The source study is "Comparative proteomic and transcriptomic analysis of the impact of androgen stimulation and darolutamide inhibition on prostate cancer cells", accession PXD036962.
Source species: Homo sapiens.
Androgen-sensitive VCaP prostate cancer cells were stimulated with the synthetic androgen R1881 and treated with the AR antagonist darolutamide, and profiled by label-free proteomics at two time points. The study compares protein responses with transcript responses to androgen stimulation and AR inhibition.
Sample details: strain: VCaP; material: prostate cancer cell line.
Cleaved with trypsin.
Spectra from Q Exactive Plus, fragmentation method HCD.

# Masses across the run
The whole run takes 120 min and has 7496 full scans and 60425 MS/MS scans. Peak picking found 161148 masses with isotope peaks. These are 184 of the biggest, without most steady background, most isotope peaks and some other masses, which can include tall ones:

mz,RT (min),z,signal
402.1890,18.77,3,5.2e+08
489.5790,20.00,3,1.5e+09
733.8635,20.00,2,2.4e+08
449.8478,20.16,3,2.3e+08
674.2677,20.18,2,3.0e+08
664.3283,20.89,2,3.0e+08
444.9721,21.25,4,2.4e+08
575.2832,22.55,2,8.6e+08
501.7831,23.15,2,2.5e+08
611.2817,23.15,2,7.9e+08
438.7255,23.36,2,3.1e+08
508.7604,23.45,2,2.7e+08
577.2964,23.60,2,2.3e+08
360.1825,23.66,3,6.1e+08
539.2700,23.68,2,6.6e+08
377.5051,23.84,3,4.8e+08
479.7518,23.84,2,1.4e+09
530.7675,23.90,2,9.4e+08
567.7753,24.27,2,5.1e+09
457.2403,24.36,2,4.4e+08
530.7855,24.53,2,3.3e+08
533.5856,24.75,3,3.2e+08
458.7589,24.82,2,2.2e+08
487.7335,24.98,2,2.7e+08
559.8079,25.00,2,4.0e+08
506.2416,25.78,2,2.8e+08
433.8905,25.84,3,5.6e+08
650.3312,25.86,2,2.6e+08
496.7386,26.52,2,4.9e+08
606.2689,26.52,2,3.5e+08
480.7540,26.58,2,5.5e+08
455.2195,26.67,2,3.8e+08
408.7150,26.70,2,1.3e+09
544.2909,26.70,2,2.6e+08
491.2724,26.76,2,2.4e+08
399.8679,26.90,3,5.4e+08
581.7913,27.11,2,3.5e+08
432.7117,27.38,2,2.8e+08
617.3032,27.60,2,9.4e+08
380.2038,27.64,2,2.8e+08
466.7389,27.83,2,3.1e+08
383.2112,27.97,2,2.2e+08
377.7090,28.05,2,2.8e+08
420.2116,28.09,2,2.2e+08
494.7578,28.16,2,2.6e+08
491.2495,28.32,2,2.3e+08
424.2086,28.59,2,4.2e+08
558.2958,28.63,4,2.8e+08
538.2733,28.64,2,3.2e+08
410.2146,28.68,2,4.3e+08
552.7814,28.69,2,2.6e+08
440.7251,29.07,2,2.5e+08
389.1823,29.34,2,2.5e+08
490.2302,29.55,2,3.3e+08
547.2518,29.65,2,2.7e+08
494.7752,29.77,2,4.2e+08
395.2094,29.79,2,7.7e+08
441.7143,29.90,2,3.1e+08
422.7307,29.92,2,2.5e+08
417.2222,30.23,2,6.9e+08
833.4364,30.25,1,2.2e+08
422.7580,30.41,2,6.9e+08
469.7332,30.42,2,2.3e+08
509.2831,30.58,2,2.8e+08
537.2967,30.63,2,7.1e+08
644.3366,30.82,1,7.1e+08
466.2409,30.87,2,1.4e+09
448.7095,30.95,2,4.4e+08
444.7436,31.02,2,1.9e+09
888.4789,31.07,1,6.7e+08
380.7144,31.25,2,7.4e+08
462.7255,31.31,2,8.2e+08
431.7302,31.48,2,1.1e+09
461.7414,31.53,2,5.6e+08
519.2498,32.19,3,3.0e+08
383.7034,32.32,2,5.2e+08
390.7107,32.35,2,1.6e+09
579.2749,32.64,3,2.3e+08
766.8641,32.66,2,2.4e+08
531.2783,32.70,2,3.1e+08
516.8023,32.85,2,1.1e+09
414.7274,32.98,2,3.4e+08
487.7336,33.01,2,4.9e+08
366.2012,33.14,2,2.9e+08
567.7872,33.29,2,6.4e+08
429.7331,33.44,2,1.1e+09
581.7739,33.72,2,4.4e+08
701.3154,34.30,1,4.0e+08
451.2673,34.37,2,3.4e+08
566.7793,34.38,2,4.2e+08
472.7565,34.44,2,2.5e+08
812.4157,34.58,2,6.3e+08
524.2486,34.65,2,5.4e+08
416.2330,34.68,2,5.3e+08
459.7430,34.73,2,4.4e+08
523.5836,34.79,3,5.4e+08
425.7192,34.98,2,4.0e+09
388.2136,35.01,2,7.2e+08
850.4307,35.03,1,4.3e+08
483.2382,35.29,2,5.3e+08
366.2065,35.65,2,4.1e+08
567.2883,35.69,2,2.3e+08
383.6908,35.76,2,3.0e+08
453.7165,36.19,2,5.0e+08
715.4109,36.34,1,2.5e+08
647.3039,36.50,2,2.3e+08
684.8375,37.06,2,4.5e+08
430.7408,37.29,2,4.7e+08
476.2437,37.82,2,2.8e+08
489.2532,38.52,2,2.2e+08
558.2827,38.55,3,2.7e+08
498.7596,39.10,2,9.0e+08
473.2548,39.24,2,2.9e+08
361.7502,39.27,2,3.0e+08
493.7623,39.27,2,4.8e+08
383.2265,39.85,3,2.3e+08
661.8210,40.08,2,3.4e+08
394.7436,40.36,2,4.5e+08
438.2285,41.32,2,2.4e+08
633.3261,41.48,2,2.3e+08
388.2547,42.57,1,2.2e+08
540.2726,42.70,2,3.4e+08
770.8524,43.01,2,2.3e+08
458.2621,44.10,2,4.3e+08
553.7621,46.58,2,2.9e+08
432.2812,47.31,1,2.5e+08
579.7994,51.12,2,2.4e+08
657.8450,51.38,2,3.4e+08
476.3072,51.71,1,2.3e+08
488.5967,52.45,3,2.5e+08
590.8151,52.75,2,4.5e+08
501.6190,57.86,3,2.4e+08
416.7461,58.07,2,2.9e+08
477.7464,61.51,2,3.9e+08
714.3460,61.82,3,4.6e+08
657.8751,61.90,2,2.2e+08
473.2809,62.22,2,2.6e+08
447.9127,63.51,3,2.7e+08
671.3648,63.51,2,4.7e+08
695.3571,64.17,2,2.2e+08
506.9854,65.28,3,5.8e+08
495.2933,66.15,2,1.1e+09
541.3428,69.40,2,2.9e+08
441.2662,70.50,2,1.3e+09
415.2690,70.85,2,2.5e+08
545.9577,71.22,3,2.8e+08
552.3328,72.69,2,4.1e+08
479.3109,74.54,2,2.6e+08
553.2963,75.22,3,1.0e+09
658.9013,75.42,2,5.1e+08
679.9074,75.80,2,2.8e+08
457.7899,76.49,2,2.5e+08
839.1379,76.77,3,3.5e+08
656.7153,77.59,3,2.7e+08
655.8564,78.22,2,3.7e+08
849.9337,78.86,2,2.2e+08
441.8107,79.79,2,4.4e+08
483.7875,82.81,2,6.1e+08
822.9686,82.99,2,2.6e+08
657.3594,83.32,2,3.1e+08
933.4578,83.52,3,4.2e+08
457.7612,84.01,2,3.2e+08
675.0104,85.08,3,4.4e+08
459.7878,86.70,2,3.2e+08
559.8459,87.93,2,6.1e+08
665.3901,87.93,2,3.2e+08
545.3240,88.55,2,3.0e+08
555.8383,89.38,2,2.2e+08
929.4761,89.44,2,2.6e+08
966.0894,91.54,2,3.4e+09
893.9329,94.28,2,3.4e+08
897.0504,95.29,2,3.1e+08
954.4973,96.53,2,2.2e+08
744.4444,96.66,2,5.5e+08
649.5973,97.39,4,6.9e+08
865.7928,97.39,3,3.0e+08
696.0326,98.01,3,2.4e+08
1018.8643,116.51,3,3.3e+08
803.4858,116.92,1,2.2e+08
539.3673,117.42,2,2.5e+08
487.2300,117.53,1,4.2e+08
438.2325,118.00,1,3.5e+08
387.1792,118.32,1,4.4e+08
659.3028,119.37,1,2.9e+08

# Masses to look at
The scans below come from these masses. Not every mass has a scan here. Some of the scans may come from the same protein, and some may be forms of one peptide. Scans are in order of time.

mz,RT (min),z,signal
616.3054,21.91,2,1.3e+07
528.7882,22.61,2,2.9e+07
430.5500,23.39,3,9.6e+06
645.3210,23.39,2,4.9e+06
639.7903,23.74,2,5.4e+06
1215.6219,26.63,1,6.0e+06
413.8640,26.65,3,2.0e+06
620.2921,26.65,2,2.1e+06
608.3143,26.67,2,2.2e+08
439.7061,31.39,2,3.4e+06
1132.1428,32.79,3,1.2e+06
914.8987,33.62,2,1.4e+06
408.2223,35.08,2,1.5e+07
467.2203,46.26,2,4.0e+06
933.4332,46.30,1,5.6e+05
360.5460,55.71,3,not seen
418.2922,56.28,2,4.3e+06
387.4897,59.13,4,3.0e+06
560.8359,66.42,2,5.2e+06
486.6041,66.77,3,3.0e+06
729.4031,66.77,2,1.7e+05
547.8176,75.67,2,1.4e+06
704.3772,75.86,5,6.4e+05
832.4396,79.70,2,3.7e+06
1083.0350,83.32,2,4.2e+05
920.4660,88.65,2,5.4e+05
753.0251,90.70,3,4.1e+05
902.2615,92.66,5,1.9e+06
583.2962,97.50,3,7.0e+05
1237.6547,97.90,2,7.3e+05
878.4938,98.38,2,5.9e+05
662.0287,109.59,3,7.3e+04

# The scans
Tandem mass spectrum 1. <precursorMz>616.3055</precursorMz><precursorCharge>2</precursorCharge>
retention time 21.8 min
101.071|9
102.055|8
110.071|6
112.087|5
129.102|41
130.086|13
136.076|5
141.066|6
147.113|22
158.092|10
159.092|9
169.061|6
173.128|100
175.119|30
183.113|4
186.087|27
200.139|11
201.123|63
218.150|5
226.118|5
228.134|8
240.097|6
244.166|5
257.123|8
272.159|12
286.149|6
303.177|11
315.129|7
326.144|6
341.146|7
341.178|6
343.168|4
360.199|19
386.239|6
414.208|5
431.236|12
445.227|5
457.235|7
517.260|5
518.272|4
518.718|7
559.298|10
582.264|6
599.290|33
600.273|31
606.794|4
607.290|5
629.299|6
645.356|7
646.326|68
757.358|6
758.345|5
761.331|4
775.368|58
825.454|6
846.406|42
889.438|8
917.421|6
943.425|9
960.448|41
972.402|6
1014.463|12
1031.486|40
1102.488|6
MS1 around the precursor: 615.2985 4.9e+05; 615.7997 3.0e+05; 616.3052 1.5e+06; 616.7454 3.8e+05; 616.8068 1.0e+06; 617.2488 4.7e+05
Candidate: SLANAESQQQR, 99%
Identified fragments: Imm-Q = 101.071 | Imm-E = 102.055 | Imm-R-NH3 = 112.087 | y1-NH3 = 158.092 | a2 = 173.128 | y1 = 175.119 | b2-H2O = 183.113 | int. AN = 186.087 | b2 = 201.123 | a3 = 244.166 | int. QQ = 257.123 | b3 = 272.159 | y2-NH3 = 286.149 | y2 = 303.177 | int. NAE = 315.129 | y3-NH3 = 414.208 | y3 = 431.236 | b5 = 457.235 | y4 = 559.298 | y5-NH3 = 629.299 | y5 = 646.326 | y6-H2O = 757.358 | y6-NH3 = 758.345 | y6 = 775.368 | y7 = 846.406 | y8-NH3 = 943.425 | y8 = 960.448 | y9-NH3 = 1014.463 | y9 = 1031.486

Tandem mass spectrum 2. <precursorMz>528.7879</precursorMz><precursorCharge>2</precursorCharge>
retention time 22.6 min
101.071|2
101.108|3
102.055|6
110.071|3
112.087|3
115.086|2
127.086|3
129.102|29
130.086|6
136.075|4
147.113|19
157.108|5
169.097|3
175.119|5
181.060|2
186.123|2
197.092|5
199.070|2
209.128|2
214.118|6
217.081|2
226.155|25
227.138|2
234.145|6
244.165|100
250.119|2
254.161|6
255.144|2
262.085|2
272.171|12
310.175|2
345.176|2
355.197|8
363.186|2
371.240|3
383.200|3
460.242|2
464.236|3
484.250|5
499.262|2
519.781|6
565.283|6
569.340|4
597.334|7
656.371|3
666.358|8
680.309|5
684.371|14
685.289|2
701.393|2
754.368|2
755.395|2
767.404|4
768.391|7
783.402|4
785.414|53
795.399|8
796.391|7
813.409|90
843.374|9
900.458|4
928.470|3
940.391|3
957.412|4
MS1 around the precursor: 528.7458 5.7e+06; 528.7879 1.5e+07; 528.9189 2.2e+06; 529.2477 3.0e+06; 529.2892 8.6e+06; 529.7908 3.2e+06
Candidate: RPETISEPK, 99%
Identified fragments: Imm-K = 101.108 | Imm-E = 102.055 | Imm-R-NH3 = 112.087 | y1-H2O = 129.102 | y1-NH3 = 130.086 | y1 = 147.113 | int. SE-H2O = 199.070 | int. SE = 217.081 | y2-H2O = 226.155 | y2-NH3 = 227.138 | y2 = 244.165 | b2 = 254.161 | y3-H2O = 355.197 | b3 = 383.200 | y4 = 460.242 | b4 = 484.250 | precursor-H2O(2+) = 519.781 | a5 = 569.340 | b5 = 597.334 | a6 = 656.371 | b6-H2O = 666.358 | b6 = 684.371 | a7 = 785.414 | b7-H2O = 795.399 | b7 = 813.409 | y8 = 900.458

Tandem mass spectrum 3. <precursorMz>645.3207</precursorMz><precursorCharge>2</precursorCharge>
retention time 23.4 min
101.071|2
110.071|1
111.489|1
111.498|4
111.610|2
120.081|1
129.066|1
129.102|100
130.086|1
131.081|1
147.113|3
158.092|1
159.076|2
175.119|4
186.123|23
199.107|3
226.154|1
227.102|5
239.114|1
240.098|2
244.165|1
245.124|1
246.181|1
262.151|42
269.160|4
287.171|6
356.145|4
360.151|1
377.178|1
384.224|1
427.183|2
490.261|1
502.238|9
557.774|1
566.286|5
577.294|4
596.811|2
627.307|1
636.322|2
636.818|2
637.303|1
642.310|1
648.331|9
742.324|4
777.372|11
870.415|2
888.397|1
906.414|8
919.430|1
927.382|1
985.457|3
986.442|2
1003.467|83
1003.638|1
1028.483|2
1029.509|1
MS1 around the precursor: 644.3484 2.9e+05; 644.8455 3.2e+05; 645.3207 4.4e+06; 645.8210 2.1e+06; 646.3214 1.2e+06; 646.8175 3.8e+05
Candidate: TGKPEEASLDSR, 99%
Identified fragments: a2 = 131.081 | y1-NH3 = 158.092 | b2 = 159.076 | y1 = 175.119 | int. GK = 186.123 | int. PE-CO = 199.107 | int. KP = 226.154 | int. PE = 227.102 | y2-NH3 = 245.124 | y2 = 262.151 | b3-H2O = 269.160 | b3 = 287.171 | int. PEE = 356.145 | y3-NH3 = 360.151 | y3 = 377.178 | b4 = 384.224 | int. PEEA = 427.183 | y4 = 490.261 | y9(2+) = 502.238 | y10-NH3(2+) = 557.774 | y10(2+) = 566.286 | y5 = 577.294 | b6 = 642.310 | y6 = 648.331 | y7 = 777.372 | y8-H2O = 888.397 | y8 = 906.414 | y9-H2O = 985.457 | y9-NH3 = 986.442 | y9 = 1003.467 | b10 = 1028.483

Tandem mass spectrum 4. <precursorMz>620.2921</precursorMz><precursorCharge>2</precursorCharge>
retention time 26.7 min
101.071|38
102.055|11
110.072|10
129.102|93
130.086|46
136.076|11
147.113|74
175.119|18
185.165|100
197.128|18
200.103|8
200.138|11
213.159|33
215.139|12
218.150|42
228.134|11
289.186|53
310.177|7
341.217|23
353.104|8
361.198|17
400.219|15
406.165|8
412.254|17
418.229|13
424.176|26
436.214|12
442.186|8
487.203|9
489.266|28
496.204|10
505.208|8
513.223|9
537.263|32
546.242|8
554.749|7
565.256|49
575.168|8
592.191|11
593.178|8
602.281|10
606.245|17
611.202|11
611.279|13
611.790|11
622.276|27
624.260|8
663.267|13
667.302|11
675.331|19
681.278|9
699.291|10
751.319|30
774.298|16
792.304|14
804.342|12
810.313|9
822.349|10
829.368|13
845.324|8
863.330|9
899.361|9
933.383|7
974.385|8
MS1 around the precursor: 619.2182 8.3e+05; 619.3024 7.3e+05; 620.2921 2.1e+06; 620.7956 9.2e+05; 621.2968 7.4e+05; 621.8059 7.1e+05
Candidate: IVQAEGEAEAAK + an aluminium ion in place of three protons (+23.958 Da) (site open), 90%
Identified fragments: Imm-Q = 101.071 | Imm-E = 102.055 | y1-H2O = 129.102 | y1-NH3 = 130.086 | y1 = 147.113 | a2 = 185.165 | int. QA = 200.103 | y2-H2O = 200.138 | b2 = 213.159 | y2 = 218.150 | int. VQ = 228.134 | y3 = 289.186 | b3 = 341.217 | int. QAE(al) = 353.104 | y4-H2O = 400.219 | b4 = 412.254 | y4 = 418.229 | y5 = 489.266 | y10-H2O(2+) = 505.208 | a5 = 537.263 | y11-H2O(2+) = 554.749 | b5 = 565.256 | b6 = 622.276 | y7 = 675.331 | b7 = 751.319 | b8-H2O = 804.342 | y8-H2O = 810.313 | b8 = 822.349 | y9 = 899.361 | b9-H2O = 933.383

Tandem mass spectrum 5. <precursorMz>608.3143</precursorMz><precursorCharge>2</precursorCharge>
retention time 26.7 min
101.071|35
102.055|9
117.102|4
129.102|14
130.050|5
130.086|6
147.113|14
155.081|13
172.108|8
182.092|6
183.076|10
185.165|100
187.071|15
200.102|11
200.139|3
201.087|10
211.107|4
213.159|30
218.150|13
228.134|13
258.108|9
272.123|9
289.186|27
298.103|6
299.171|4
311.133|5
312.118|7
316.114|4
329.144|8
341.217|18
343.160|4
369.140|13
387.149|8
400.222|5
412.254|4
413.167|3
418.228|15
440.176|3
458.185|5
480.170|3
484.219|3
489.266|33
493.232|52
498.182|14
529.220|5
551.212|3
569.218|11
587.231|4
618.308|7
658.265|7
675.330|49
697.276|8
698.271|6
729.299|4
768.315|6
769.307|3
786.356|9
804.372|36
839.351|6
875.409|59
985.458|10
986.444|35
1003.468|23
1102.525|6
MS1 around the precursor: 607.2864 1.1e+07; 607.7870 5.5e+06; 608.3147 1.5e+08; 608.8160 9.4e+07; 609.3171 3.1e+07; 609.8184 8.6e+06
Relative to scan 4, this peptide measures about 23.96 Da lighter. Shared peaks include that scan's b3, b4, y1, y2, y3, y4, y5 and y7. Shifted by that mass: scan 4's y9 to 875.409.
Candidate: IVQAEGEAEAAK, 99%
Identified fragments: Imm-Q = 101.071 | Imm-E = 102.055 | y1-H2O = 129.102 | y1-NH3 = 130.086 | y1 = 147.113 | int. QA-CO = 172.108 | int. AE-H2O = 183.076 | a2 = 185.165 | int. EG = 187.071 | int. QA = 200.102 | y2-H2O = 200.139 | int. AE = 201.087 | b2 = 213.159 | y2 = 218.150 | int. VQ = 228.134 | int. AEG = 258.108 | int. AEA = 272.123 | y3 = 289.186 | int. EGE-H2O = 298.103 | int. VQA = 299.171 | int. QAE-H2O = 311.133 | int. EGE = 316.114 | int. QAE = 329.144 | b3 = 341.217 | int. AEAA = 343.160 | int. AEGE = 387.149 | y4-H2O = 400.222 | b4 = 412.254 | y4 = 418.228 | y5 = 489.266 | y10-H2O(2+) = 493.232 | y6 = 618.308 | y7 = 675.330 | y8-H2O = 786.356 | y8 = 804.372 | y9 = 875.409 | y10-H2O = 985.458 | y10-NH3 = 986.444 | y10 = 1003.468 | y11 = 1102.525

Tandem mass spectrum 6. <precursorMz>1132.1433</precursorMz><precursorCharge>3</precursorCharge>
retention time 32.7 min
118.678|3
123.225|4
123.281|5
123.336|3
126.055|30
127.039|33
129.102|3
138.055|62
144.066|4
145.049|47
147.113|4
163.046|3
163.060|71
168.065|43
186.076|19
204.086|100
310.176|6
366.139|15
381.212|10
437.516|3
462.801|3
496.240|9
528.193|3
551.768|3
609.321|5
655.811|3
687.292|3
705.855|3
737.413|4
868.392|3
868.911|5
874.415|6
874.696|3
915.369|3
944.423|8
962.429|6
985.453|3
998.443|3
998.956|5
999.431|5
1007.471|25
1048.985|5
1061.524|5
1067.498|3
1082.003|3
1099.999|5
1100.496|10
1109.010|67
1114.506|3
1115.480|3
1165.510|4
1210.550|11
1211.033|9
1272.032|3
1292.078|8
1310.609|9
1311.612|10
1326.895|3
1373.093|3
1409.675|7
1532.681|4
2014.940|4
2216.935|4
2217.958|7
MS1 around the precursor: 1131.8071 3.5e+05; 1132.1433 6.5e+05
Candidate: TSN(HexNAc2Hex6)SSQVSNEQDKIDAYK with an M+2 precursor, 90%
Identified fragments: y1-H2O = 129.102 | ox HexNAc fragment = 138.055 | ox HexNAc fragment = 144.066 | y1 = 147.113 | ox HexNAc-2H2O = 168.065 | ox HexNAc-H2O = 186.076 | ox HexNAc = 204.086 | y2 = 310.176 | ox HexHexNAc = 366.139 | y3 = 381.212 | y4 = 496.240 | ox Hex2HexNAc = 528.193 | y5 = 609.321 | y11(2+) = 655.811 | b7-NH3 = 687.292 | y6 = 737.413 | Y0(2+) = 1007.471 | Y1(2+) = 1109.010 | Y2(2+) = 1210.550 | y11 = 1310.609 | y11 iso1 = 1311.612 | y12 = 1409.675

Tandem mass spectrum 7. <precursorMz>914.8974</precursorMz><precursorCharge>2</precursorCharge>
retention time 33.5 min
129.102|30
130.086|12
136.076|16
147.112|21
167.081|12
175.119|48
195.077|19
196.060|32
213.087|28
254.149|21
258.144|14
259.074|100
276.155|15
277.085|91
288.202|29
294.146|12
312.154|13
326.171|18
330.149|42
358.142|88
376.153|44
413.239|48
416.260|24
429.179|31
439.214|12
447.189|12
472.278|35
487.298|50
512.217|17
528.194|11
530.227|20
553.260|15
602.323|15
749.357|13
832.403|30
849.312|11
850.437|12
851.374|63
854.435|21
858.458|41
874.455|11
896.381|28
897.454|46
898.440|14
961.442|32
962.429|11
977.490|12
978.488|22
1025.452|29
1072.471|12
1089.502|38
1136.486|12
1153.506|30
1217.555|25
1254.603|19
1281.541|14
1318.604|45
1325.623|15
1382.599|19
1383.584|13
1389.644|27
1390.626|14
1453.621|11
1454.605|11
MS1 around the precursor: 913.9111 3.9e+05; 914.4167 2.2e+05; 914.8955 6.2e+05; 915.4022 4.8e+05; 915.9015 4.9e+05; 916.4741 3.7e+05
Candidate: EM(ox)VATQQEM(diox)MDAQLR, 50%; or EM(ox)VATQQEMM(diox)DAQLR, 40%
The site of the modification is ambiguous.
Identified fragments, taking the likeliest candidate: y1 = 175.119 | b2-CH4SO = 213.087 | b2-H2O = 259.074 | b2 = 277.085 | y2 = 288.202 | b3-CH4SO = 312.154 | b3-H2O = 358.142 | b3 = 376.153 | y3 = 416.260 | b4-H2O = 429.179 | b4 = 447.189 | y4 = 487.298 | b5-H2O = 530.227 | y5 = 602.323 | y9 = 1153.506 | y10 = 1281.541 | y11 = 1382.599 | y12 = 1453.621

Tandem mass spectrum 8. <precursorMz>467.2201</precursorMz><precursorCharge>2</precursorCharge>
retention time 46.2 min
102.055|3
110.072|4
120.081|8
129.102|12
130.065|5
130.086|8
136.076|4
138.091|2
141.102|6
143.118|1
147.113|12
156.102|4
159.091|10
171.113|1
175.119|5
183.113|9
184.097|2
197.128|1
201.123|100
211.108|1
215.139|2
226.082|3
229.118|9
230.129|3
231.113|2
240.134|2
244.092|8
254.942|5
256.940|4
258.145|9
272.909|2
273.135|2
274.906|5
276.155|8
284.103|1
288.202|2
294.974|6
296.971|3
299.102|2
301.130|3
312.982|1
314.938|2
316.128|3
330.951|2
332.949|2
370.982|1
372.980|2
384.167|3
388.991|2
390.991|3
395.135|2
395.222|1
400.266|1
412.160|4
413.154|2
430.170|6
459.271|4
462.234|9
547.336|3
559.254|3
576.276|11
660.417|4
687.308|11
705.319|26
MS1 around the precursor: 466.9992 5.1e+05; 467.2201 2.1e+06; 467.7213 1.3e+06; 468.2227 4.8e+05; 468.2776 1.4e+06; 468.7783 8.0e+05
Candidate: DLENWEK, 99%
Identified fragments: Imm-E = 102.055 | y1-H2O = 129.102 | y1-NH3 = 130.086 | y1 = 147.113 | Imm-W = 159.091 | a2 = 201.123 | b2-H2O = 211.108 | int. EN-H2O = 226.082 | b2 = 229.118 | int. EN = 244.092 | y2-H2O = 258.145 | int. NW-CO = 273.135 | y2 = 276.155 | int. NW = 301.130 | int. WE = 316.128 | int. ENW-H2O = 412.160 | int. ENW = 430.170 | y3 = 462.234 | y4-NH3 = 559.254 | y4 = 576.276 | y5-H2O = 687.308 | y5 = 705.319

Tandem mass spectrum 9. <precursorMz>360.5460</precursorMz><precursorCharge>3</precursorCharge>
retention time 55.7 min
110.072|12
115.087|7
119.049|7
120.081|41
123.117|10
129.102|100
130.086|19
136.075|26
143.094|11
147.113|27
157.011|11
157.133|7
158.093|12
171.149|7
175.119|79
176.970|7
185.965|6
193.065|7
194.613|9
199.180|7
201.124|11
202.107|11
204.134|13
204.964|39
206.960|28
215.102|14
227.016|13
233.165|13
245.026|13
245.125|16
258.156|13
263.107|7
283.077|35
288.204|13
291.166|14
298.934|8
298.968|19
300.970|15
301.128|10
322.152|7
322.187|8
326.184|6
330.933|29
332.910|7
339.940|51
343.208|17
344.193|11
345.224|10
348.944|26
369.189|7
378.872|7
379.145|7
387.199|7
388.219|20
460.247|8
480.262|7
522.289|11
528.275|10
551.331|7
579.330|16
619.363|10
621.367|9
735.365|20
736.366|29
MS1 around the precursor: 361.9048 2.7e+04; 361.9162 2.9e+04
Candidate: KFFGVIPSGK, 99%
Identified fragments: Imm-F = 120.081 | y1-H2O = 129.102 | y1-NH3 = 130.086 | y1 = 147.113 | y4(2+) = 194.613 | y2 = 204.134 | y3 = 291.166 | y4 = 388.219 | b4 = 480.262 | a5 = 551.331 | b5 = 579.330

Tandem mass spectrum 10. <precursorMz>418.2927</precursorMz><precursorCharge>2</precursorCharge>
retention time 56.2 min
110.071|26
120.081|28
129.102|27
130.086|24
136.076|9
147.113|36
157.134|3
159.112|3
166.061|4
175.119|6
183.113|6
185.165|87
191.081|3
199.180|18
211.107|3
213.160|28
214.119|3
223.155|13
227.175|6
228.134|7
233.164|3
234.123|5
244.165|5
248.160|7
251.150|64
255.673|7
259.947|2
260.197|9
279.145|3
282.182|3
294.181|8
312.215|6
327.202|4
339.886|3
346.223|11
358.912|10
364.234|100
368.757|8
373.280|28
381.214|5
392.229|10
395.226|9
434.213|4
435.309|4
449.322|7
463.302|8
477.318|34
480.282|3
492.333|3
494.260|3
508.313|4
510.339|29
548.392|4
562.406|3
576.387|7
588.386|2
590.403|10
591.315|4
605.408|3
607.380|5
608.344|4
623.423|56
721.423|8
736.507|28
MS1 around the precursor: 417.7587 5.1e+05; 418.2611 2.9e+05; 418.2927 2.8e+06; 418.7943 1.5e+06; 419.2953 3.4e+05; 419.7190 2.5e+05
Candidate: VLLHLLK, 50%; or VILHLLK, 50%
I/L variants: identical fragment masses.
Identified fragments, taking the likeliest candidate: Imm-H = 110.071 | y1-H2O = 129.102 | y1-NH3 = 130.086 | y1 = 147.113 | a2 = 185.165 | b2 = 213.160 | int. LH-CO = 223.155 | int. LH = 251.150 | y4(2+) = 255.673 | y2 = 260.197 | y5(2+) = 312.215 | int. LLH = 364.234 | y6(2+) = 368.757 | y3 = 373.280 | a4 = 435.309 | b4 = 463.302 | int. LLHL = 477.318 | y4 = 510.339 | a5 = 548.392 | b5 = 576.387 | y5 = 623.423 | y6 = 736.507
Further peaks fit a co-eluting peptide: ILQVSFK, charge 2, m/z 417.76; its peaks: b2 = 227.175 | y2 = 294.181 | y3 = 381.214 | y4 = 480.282 | y5 = 608.344 | y6 = 721.423

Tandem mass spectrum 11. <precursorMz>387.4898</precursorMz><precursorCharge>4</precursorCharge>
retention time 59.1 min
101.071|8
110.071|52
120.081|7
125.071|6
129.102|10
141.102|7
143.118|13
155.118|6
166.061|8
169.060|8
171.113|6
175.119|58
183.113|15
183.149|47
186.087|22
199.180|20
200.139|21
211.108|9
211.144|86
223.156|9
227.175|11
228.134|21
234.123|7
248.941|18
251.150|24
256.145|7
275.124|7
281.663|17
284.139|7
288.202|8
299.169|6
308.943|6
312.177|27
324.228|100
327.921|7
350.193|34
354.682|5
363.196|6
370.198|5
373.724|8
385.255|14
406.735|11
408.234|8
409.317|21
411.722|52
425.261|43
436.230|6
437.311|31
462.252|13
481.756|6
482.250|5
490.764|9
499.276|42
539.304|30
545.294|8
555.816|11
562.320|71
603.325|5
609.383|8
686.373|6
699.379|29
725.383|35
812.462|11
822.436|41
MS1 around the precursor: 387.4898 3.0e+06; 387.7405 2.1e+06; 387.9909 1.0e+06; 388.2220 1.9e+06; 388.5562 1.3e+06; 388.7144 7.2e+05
Candidate: PLLLLGQLHHLHR, 99%
Identified fragments: Imm-Q = 101.071 | Imm-H = 110.071 | int. LG-CO = 143.118 | int. LG = 171.113 | y1 = 175.119 | a2 = 183.149 | int. GQ = 186.087 | int. LL-CO = 199.180 | b2 = 211.144 | int. LH-CO = 223.156 | int. LL = 227.175 | int. LH = 251.150 | int. HH = 275.124 | y4(2+) = 281.663 | int. LGQ = 299.169 | y2 = 312.177 | b3 = 324.228 | y5(2+) = 350.193 | y6(2+) = 406.735 | y3-NH3 = 408.234 | a4 = 409.317 | y3 = 425.261 | int. GQLH = 436.230 | b4 = 437.311 | y7-NH3(2+) = 462.252 | y8-NH3(2+) = 490.764 | y8(2+) = 499.276 | y4-NH3 = 545.294 | y9(2+) = 555.816 | y4 = 562.320 | b11-H2O(2+) = 609.383 | y5 = 699.379 | y6 = 812.462

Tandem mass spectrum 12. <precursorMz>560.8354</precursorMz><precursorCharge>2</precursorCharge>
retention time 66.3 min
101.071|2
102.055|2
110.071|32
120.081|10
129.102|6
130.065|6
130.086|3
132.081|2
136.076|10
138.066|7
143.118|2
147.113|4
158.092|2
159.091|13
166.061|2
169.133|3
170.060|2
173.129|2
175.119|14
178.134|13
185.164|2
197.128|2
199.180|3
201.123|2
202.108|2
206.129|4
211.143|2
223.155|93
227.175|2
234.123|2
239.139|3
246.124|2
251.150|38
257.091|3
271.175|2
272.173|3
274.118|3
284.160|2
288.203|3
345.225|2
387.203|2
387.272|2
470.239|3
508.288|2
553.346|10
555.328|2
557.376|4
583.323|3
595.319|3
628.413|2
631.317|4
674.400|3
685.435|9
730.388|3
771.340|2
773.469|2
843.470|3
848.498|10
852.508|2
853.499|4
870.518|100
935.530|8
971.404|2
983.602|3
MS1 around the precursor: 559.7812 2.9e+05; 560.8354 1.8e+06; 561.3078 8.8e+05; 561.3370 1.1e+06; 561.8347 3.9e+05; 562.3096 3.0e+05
Candidate: HIPVSWLIR, 99%
Identified fragments: Imm-H = 110.071 | y1-NH3 = 158.092 | Imm-W = 159.091 | int. PV-CO = 169.133 | y1 = 175.119 | int. PV = 197.128 | int. LI-CO = 199.180 | int. IP = 211.143 | a2 = 223.155 | int. LI = 227.175 | b2 = 251.150 | y2-NH3 = 271.175 | int. PVS = 284.160 | y2 = 288.203 | int. SWL = 387.203 | int. PVSW = 470.239 | int. PVSWL = 583.323 | y5 = 674.400 | y6 = 773.469 | y7-H2O = 852.508 | y7-NH3 = 853.499 | y7 = 870.518 | y8 = 983.602
Further peaks fit a co-eluting peptide: WSYGAGIVLR, charge 2, m/z 561.31; its peaks: b2 = 274.118 | y3 = 387.272 | y5 = 557.376 | y6 = 628.413 | y7 = 685.435 | y8 = 848.498 | y9 = 935.530

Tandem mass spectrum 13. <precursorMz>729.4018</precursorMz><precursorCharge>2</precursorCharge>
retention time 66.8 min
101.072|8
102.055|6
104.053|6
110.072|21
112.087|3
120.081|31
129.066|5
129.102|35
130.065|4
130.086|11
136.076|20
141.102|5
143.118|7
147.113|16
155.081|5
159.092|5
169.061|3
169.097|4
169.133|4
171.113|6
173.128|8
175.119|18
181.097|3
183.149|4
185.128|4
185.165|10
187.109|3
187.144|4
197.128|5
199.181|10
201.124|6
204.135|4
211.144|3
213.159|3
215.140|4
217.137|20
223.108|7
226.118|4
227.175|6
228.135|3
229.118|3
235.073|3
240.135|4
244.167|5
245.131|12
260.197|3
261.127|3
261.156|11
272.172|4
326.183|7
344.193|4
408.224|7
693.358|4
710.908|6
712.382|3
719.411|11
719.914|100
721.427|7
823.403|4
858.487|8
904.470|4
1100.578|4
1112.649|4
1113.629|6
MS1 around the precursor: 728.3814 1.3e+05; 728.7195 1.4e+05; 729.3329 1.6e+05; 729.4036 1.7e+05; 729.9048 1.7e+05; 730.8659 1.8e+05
Candidate: MLLNQHSLLFGGK, 99%
Identified fragments: Imm-Q = 101.072 | Imm-M = 104.053 | Imm-H = 110.072 | Imm-F = 120.081 | y1-H2O = 129.102 | y1-NH3 = 130.086 | y1 = 147.113 | y2-NH3 = 187.109 | y2 = 204.135 | a2 = 217.137 | b2 = 245.131 | y3 = 261.156 | y4 = 408.224 | y7 = 721.427 | y8 = 858.487 | y10 = 1100.578

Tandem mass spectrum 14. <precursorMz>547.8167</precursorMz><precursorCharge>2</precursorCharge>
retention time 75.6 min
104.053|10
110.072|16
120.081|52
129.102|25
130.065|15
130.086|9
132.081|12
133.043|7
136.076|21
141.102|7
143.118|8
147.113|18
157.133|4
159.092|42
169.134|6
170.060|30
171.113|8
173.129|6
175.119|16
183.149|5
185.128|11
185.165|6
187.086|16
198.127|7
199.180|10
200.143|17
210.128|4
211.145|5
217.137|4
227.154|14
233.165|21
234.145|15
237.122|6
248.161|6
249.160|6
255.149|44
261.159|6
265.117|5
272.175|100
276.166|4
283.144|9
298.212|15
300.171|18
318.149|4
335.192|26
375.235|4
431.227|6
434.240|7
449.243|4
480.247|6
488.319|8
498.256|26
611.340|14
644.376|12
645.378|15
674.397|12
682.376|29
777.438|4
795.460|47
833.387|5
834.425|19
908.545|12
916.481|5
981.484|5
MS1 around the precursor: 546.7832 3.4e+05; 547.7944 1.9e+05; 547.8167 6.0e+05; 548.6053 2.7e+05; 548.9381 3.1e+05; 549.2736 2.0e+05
Candidate: WIIALYTSK, 99%
Identified fragments: y1-H2O = 129.102 | y1-NH3 = 130.086 | Imm-Y = 136.076 | y1 = 147.113 | int. IA-CO = 157.133 | Imm-W = 159.092 | int. IA = 185.128 | y2 = 234.145 | int. YT-CO = 237.122 | int. YT = 265.117 | a2 = 272.175 | int. IIA = 298.212 | b2 = 300.171 | y3 = 335.192 | y4-H2O = 480.247 | y4 = 498.256 | y5 = 611.340 | y6 = 682.376 | y7 = 795.460 | y8 = 908.545

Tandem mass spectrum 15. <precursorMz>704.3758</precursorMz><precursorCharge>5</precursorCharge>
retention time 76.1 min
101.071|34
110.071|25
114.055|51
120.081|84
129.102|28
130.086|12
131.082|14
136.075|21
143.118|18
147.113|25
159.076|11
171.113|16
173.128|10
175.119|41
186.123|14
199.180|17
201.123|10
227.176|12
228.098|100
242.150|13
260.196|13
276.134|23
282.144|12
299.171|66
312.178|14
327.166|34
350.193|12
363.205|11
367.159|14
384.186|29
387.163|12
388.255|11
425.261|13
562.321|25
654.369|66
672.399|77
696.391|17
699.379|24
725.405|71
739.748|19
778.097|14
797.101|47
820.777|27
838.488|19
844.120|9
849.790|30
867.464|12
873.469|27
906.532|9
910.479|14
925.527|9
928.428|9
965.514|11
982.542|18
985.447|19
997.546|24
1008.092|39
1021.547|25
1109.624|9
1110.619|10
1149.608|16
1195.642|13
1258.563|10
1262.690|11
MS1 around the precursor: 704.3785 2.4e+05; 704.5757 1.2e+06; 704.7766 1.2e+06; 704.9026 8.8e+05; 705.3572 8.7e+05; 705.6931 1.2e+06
Compared with scan 11, this peptide measures about 1970.91 Da heavier. Recurring here: scan 11's y1, y2, y3, y4, y5 and y5(2+).
Candidate: (ac)-ANVGLQFQASAGDSDPQSRPLLLLGQLHHLHR, 99%
Identified fragments: Imm-Q = 101.071 | Imm-H = 110.071 | b1 = 114.055 | Imm-F = 120.081 | int. AS-CO = 131.082 | int. GL-CO = 143.118 | int. AS = 159.076 | int. GL = 171.113 | y1 = 175.119 | int. LL-CO = 199.180 | int. LL = 227.176 | b2 = 228.098 | int. LQ = 242.150 | int. QF = 276.134 | a3 = 299.171 | y2 = 312.178 | b3 = 327.166 | y5(2+) = 350.193 | b4-NH3 = 367.159 | b4 = 384.186 | y3 = 425.261 | y4 = 562.321 | y17(3+) = 672.399 | y5 = 699.379 | y19(3+) = 739.748 | y20(3+) = 778.097 | y21(3+) = 797.101 | y22(3+) = 820.777 | y23(3+) = 849.790 | y24(3+) = 873.469 | y8 = 997.546 | y17(2+) = 1008.092 | y9 = 1110.619
Further peaks fit a co-eluting peptide: RFALTFGLDQIK, charge 2, m/z 704.90; its peaks: y1 = 147.113 | y2 = 260.196 | y3 = 388.255 | b9 = 1021.547 | b10 = 1149.608 | b11 = 1262.690

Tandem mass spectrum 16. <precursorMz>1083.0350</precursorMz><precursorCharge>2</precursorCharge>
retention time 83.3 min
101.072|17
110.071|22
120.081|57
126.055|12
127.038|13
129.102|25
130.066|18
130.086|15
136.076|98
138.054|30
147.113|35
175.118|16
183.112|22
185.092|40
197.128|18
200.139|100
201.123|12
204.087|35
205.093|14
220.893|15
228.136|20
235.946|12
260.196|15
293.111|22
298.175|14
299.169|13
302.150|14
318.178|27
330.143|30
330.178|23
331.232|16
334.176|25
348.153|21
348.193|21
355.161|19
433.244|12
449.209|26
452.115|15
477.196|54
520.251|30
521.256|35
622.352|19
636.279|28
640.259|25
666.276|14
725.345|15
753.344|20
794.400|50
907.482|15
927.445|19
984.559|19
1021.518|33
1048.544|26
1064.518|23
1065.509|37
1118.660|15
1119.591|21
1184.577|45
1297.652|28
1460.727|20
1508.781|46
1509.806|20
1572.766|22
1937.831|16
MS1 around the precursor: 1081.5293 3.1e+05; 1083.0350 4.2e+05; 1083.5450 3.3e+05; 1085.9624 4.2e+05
Candidate: no peptide assigned

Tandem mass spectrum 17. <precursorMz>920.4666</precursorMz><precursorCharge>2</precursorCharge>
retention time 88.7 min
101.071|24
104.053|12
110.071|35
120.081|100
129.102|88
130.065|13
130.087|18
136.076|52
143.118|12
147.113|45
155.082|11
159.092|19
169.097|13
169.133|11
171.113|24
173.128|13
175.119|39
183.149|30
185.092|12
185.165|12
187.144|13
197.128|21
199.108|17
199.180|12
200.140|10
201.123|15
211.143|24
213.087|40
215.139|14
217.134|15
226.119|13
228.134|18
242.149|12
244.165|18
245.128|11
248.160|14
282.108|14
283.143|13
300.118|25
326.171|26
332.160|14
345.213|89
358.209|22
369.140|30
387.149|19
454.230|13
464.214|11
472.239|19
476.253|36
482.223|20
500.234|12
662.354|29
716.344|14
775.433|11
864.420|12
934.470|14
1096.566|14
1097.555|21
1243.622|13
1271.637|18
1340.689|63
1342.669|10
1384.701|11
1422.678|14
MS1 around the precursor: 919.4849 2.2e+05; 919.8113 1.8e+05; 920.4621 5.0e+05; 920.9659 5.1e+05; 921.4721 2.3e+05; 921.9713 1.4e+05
Candidate: LPDSSPFSSFISVMPTK, 99%
Identified fragments: Imm-M = 104.053 | Imm-F = 120.081 | y1-H2O = 129.102 | y1-NH3 = 130.087 | y1 = 147.113 | a2 = 183.149 | b2 = 211.143 | y2 = 248.160 | int. PDS-H2O = 282.108 | int. PDS = 300.118 | b3 = 326.171 | int. SPF = 332.160 | y3 = 345.213 | int. PDSS = 387.149 | a5 = 472.239 | y4 = 476.253 | b5-H2O = 482.223 | b5 = 500.234 | y6 = 662.354 | y7 = 775.433 | y10 = 1096.566 | y12 = 1340.689

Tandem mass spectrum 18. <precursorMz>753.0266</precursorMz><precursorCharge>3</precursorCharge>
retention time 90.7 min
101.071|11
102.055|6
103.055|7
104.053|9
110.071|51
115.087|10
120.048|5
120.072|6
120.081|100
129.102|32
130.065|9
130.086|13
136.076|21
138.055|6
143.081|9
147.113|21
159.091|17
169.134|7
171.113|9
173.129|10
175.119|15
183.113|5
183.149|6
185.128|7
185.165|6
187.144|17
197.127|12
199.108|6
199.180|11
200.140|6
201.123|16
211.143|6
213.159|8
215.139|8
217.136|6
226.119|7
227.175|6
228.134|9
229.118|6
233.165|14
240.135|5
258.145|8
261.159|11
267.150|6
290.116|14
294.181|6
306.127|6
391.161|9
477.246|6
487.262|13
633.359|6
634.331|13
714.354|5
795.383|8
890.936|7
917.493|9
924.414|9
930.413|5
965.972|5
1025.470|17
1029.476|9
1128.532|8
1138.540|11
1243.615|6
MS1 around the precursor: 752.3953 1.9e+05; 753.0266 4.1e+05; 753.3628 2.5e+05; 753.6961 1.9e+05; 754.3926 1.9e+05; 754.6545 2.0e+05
Candidate: AAM(ox)WSGLFTHLTESWNNFK with an M+1 precursor, 98%
Identified fragments: Imm-E = 102.055 | Imm-M = 104.053 | Imm-H = 110.071 | a2 = 115.087 | Imm-F = 120.081 | y1-H2O = 129.102 | y1-NH3 = 130.086 | b2 = 143.081 | y1 = 147.113 | Imm-W = 159.091 | int. GL = 171.113 | int. LT-CO = 187.144 | int. LT-H2O = 197.127 | int. LT = 215.139 | b3-CH4SO = 226.119 | int. LF-CO = 233.165 | int. SGL-H2O = 240.135 | int. SGL = 258.145 | int. LF = 261.159 | b3 = 290.116 | y2 = 294.181 | y6 = 795.383 | y15(2+) = 890.936 | y7 = 924.414 | y8 = 1025.470 | precursor(2+) = 1128.532

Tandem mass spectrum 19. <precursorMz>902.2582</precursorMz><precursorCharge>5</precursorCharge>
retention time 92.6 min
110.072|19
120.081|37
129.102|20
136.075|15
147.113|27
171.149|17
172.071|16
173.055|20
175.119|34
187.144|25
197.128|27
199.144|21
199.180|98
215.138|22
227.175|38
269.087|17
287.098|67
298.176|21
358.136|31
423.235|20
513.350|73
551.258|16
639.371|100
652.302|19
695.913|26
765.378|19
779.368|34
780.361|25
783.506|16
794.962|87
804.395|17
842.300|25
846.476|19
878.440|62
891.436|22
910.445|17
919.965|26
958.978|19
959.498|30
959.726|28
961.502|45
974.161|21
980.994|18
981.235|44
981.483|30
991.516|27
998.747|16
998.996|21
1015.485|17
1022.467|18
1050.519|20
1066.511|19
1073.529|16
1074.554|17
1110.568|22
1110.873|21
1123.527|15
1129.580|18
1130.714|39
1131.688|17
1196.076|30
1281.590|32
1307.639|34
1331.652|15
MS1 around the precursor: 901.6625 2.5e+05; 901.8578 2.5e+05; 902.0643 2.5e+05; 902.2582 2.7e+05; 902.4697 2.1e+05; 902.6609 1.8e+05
Candidate: LGEHNIDVLEGNEQFINAAKIITH(ox)P(ox)NFNGNTLDNDIMLIK, 25%; or LGEHNIDVLEGNEQFINAAKIITH(ox)PNFNGNTLDNDIM(ox)LIK, 5%
The site of the modification is ambiguous.
Identified fragments, taking the likeliest candidate: Imm-H = 110.072 | Imm-F = 120.081 | y1-H2O = 129.102 | y1 = 147.113 | y3(2+) = 187.144 | b5 = 551.258 | b7 = 779.368 | y7 = 846.476 | b8 = 878.440 | y8 = 961.502 | b9 = 991.516 | b29(3+) = 1073.529

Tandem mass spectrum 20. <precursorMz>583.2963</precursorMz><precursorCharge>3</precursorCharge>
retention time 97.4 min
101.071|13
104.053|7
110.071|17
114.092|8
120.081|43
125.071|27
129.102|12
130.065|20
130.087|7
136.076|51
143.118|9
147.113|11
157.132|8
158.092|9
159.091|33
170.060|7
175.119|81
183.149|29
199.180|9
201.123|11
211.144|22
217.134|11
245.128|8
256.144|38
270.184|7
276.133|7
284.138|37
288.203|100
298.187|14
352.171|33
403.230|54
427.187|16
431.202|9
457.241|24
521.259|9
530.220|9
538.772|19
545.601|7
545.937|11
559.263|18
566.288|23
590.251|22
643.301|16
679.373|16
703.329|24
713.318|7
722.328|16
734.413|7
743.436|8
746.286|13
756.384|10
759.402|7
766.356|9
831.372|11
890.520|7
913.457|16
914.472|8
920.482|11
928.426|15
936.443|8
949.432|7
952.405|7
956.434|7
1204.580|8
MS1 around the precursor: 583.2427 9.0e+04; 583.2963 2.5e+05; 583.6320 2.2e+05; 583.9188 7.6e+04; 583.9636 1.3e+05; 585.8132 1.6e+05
Candidate: IPWFQYPIIYDIR, carrying an aluminium ion in place of three protons (+23.958 Da) at an undetermined site, 90%
Identified fragments: Imm-Q = 101.071 | Imm-F = 120.081 | Imm-Y = 136.076 | y1-NH3 = 158.092 | Imm-W = 159.091 | y1 = 175.119 | a2 = 183.149 | b2 = 211.144 | int. PW-CO = 256.144 | int. FQ = 276.133 | int. PW = 284.138 | y2 = 288.203 | y5(2+) = 352.171 | y3 = 427.187 | y7(2+) = 457.241 | y8(2+) = 538.772 | y12(3+) = 545.601 | y12(3+) iso1 = 545.937 | int. PWFQ = 559.263 | y4 = 590.251 | y5 = 703.329 | int. PWFQY = 722.328 | y9 = 1204.580

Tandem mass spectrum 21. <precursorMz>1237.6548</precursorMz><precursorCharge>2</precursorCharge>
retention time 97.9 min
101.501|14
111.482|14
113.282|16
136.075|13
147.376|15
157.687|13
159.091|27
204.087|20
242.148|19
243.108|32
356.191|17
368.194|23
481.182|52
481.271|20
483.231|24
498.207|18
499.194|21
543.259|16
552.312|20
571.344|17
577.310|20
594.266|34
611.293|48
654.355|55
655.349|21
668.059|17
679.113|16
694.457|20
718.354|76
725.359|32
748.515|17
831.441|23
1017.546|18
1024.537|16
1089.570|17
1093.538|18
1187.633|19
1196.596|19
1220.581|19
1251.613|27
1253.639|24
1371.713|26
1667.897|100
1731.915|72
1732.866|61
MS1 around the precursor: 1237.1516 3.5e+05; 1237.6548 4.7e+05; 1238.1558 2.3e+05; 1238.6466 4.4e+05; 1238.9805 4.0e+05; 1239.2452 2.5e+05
Candidate: QNWSLLPAQAIYASVLPGELM(ox)R with an M+1 precursor, 60%
Identified fragments: Imm-Y = 136.075 | Imm-W = 159.091 | b2 = 243.108 | int. PAQA = 368.194 | b4-H2O = 498.207 | b4-NH3 = 499.194 | b5-H2O = 611.293 | y6-CH4SO = 654.355 | y6 = 718.354 | b6-NH3 = 725.359 | y7 = 831.441 | y9 = 1017.546 | y16 = 1731.915

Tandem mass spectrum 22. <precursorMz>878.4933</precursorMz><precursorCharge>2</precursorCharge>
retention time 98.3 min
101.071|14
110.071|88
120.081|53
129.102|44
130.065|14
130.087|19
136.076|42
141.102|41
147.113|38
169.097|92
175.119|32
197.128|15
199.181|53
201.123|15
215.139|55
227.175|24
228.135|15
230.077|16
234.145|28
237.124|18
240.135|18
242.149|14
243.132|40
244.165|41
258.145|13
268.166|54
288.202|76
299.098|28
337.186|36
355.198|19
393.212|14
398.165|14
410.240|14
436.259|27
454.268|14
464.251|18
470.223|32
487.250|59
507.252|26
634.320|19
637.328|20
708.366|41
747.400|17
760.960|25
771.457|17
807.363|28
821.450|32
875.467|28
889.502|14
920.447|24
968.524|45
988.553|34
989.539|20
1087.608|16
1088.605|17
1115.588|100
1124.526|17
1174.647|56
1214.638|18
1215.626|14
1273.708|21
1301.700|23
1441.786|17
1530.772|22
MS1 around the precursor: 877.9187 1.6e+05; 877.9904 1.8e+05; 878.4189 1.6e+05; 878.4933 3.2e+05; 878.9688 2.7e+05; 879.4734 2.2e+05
Candidate: unknown
Part of the spectrum fits: LINDSVFFLAAYDLR, charge 2, m/z 878.97; its peaks: y1 = 175.119 | b2 = 227.175 | y2 = 288.202 | y5 = 637.328 | y6 = 708.366 | y7 = 821.450 | y8 = 968.524 | y9 = 1115.588

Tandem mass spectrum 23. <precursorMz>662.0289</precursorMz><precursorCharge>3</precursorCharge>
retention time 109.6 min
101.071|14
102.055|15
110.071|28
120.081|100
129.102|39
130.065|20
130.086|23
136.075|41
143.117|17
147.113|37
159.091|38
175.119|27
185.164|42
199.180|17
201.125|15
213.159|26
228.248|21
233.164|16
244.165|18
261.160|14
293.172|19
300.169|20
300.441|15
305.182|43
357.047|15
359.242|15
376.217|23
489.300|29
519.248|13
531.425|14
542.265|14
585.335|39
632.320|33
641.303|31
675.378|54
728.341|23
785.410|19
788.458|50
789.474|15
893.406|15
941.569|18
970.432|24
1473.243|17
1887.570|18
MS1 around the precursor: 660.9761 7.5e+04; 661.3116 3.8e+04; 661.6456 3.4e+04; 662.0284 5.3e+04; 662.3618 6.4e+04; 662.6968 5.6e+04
Candidate: DFHQLSQNLLLWLASAK, 99%
Identified fragments: Imm-Q = 101.071 | Imm-H = 110.071 | Imm-F = 120.081 | y1-H2O = 129.102 | y1-NH3 = 130.086 | y1 = 147.113 | Imm-W = 159.091 | y2-NH3 = 201.125 | int. LW = 300.169 | y3 = 305.182 | y4 = 376.217 | y5 = 489.300 | b9(2+) = 542.265 | b5 = 641.303 | y6 = 675.378 | b6 = 728.341 | y7 = 788.458 | b8 = 970.432

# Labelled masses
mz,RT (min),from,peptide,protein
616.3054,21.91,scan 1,SLANAESQQQR,GPN1
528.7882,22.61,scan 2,RPETISEPK,TDP2
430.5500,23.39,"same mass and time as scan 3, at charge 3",TGKPEEASLDSR,RTF2
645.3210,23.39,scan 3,TGKPEEASLDSR,RTF2
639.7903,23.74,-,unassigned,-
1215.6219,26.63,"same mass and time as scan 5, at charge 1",IVQAEGEAEAAK,PHB2
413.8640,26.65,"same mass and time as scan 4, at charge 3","IVQAEGEAEAAK, carrying an aluminium ion in place of three protons (+23.958 Da) at an undetermined site",PHB2
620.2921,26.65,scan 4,"IVQAEGEAEAAK plus an aluminium ion in place of three protons (+23.958 Da), site not determined",PHB2
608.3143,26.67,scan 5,IVQAEGEAEAAK,PHB2
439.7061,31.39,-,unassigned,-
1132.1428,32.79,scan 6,TSN(HexNAc2Hex6)SSQVSNEQDKIDAYK with an M+2 precursor,MIA3
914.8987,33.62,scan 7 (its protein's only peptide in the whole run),EM(ox)VATQQEM(diox)MDAQLR (site uncertain),NDUFB7 (rests on one peptide)
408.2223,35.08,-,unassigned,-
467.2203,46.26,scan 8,DLENWEK,RPAP3
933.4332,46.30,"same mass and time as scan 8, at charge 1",DLENWEK,RPAP3
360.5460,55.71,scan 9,KFFGVIPSGK,RFC1
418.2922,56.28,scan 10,VLLHLLK (I or L uncertain),CNNM3 (or a close relative)
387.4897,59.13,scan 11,PLLLLGQLHHLHR,NPEPL1
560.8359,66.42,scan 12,HIPVSWLIR,NAAA
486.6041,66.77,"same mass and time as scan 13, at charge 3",MLLNQHSLLFGGK,PDK1
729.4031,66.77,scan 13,MLLNQHSLLFGGK,PDK1
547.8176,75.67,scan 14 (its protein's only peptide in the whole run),WIIALYTSK,DHRS1 (rests on one peptide)
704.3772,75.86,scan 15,(ac)-ANVGLQFQASAGDSDPQSRPLLLLGQLHHLHR,NPEPL1
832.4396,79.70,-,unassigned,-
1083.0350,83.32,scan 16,unassigned,-
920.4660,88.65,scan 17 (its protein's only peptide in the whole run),LPDSSPFSSFISVMPTK,ZNF292 (rests on one peptide)
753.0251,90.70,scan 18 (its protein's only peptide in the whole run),AAM(ox)WSGLFTHLTESWNNFK with an M+1 precursor,ARSK (rests on one peptide)
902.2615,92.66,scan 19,LGEHNIDVLEGNEQFINAAKIITH(ox)P(ox)NFNGNTLDNDIMLIK (only a guess),"Trypsin (P00761) of Sus scrofa, a contaminant, if the peptide is right"
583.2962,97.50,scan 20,IPWFQYPIIYDIR + an aluminium ion in place of three protons (+23.958 Da) (site open),PHB2
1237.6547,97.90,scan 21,QNWSLLPAQAIYASVLPGELM(ox)R with an M+1 precursor (uncertain),"RFC1, if the peptide is right"
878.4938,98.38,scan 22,unassigned,-
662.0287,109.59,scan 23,DFHQLSQNLLLWLASAK,SYNE2

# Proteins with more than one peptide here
- Scans 4, 5 and 20: 2 peptides of Prohibitin-2 (PHB2, Q99623). These scans cover residues 72-84 and 225-236 of its 299 residues.
- Scans 11 and 15: 2 peptides of Probable aminopeptidase NPEPL1 (NPEPL1, Q8NDH3). These scans cover residues 2-33 of its 523 residues.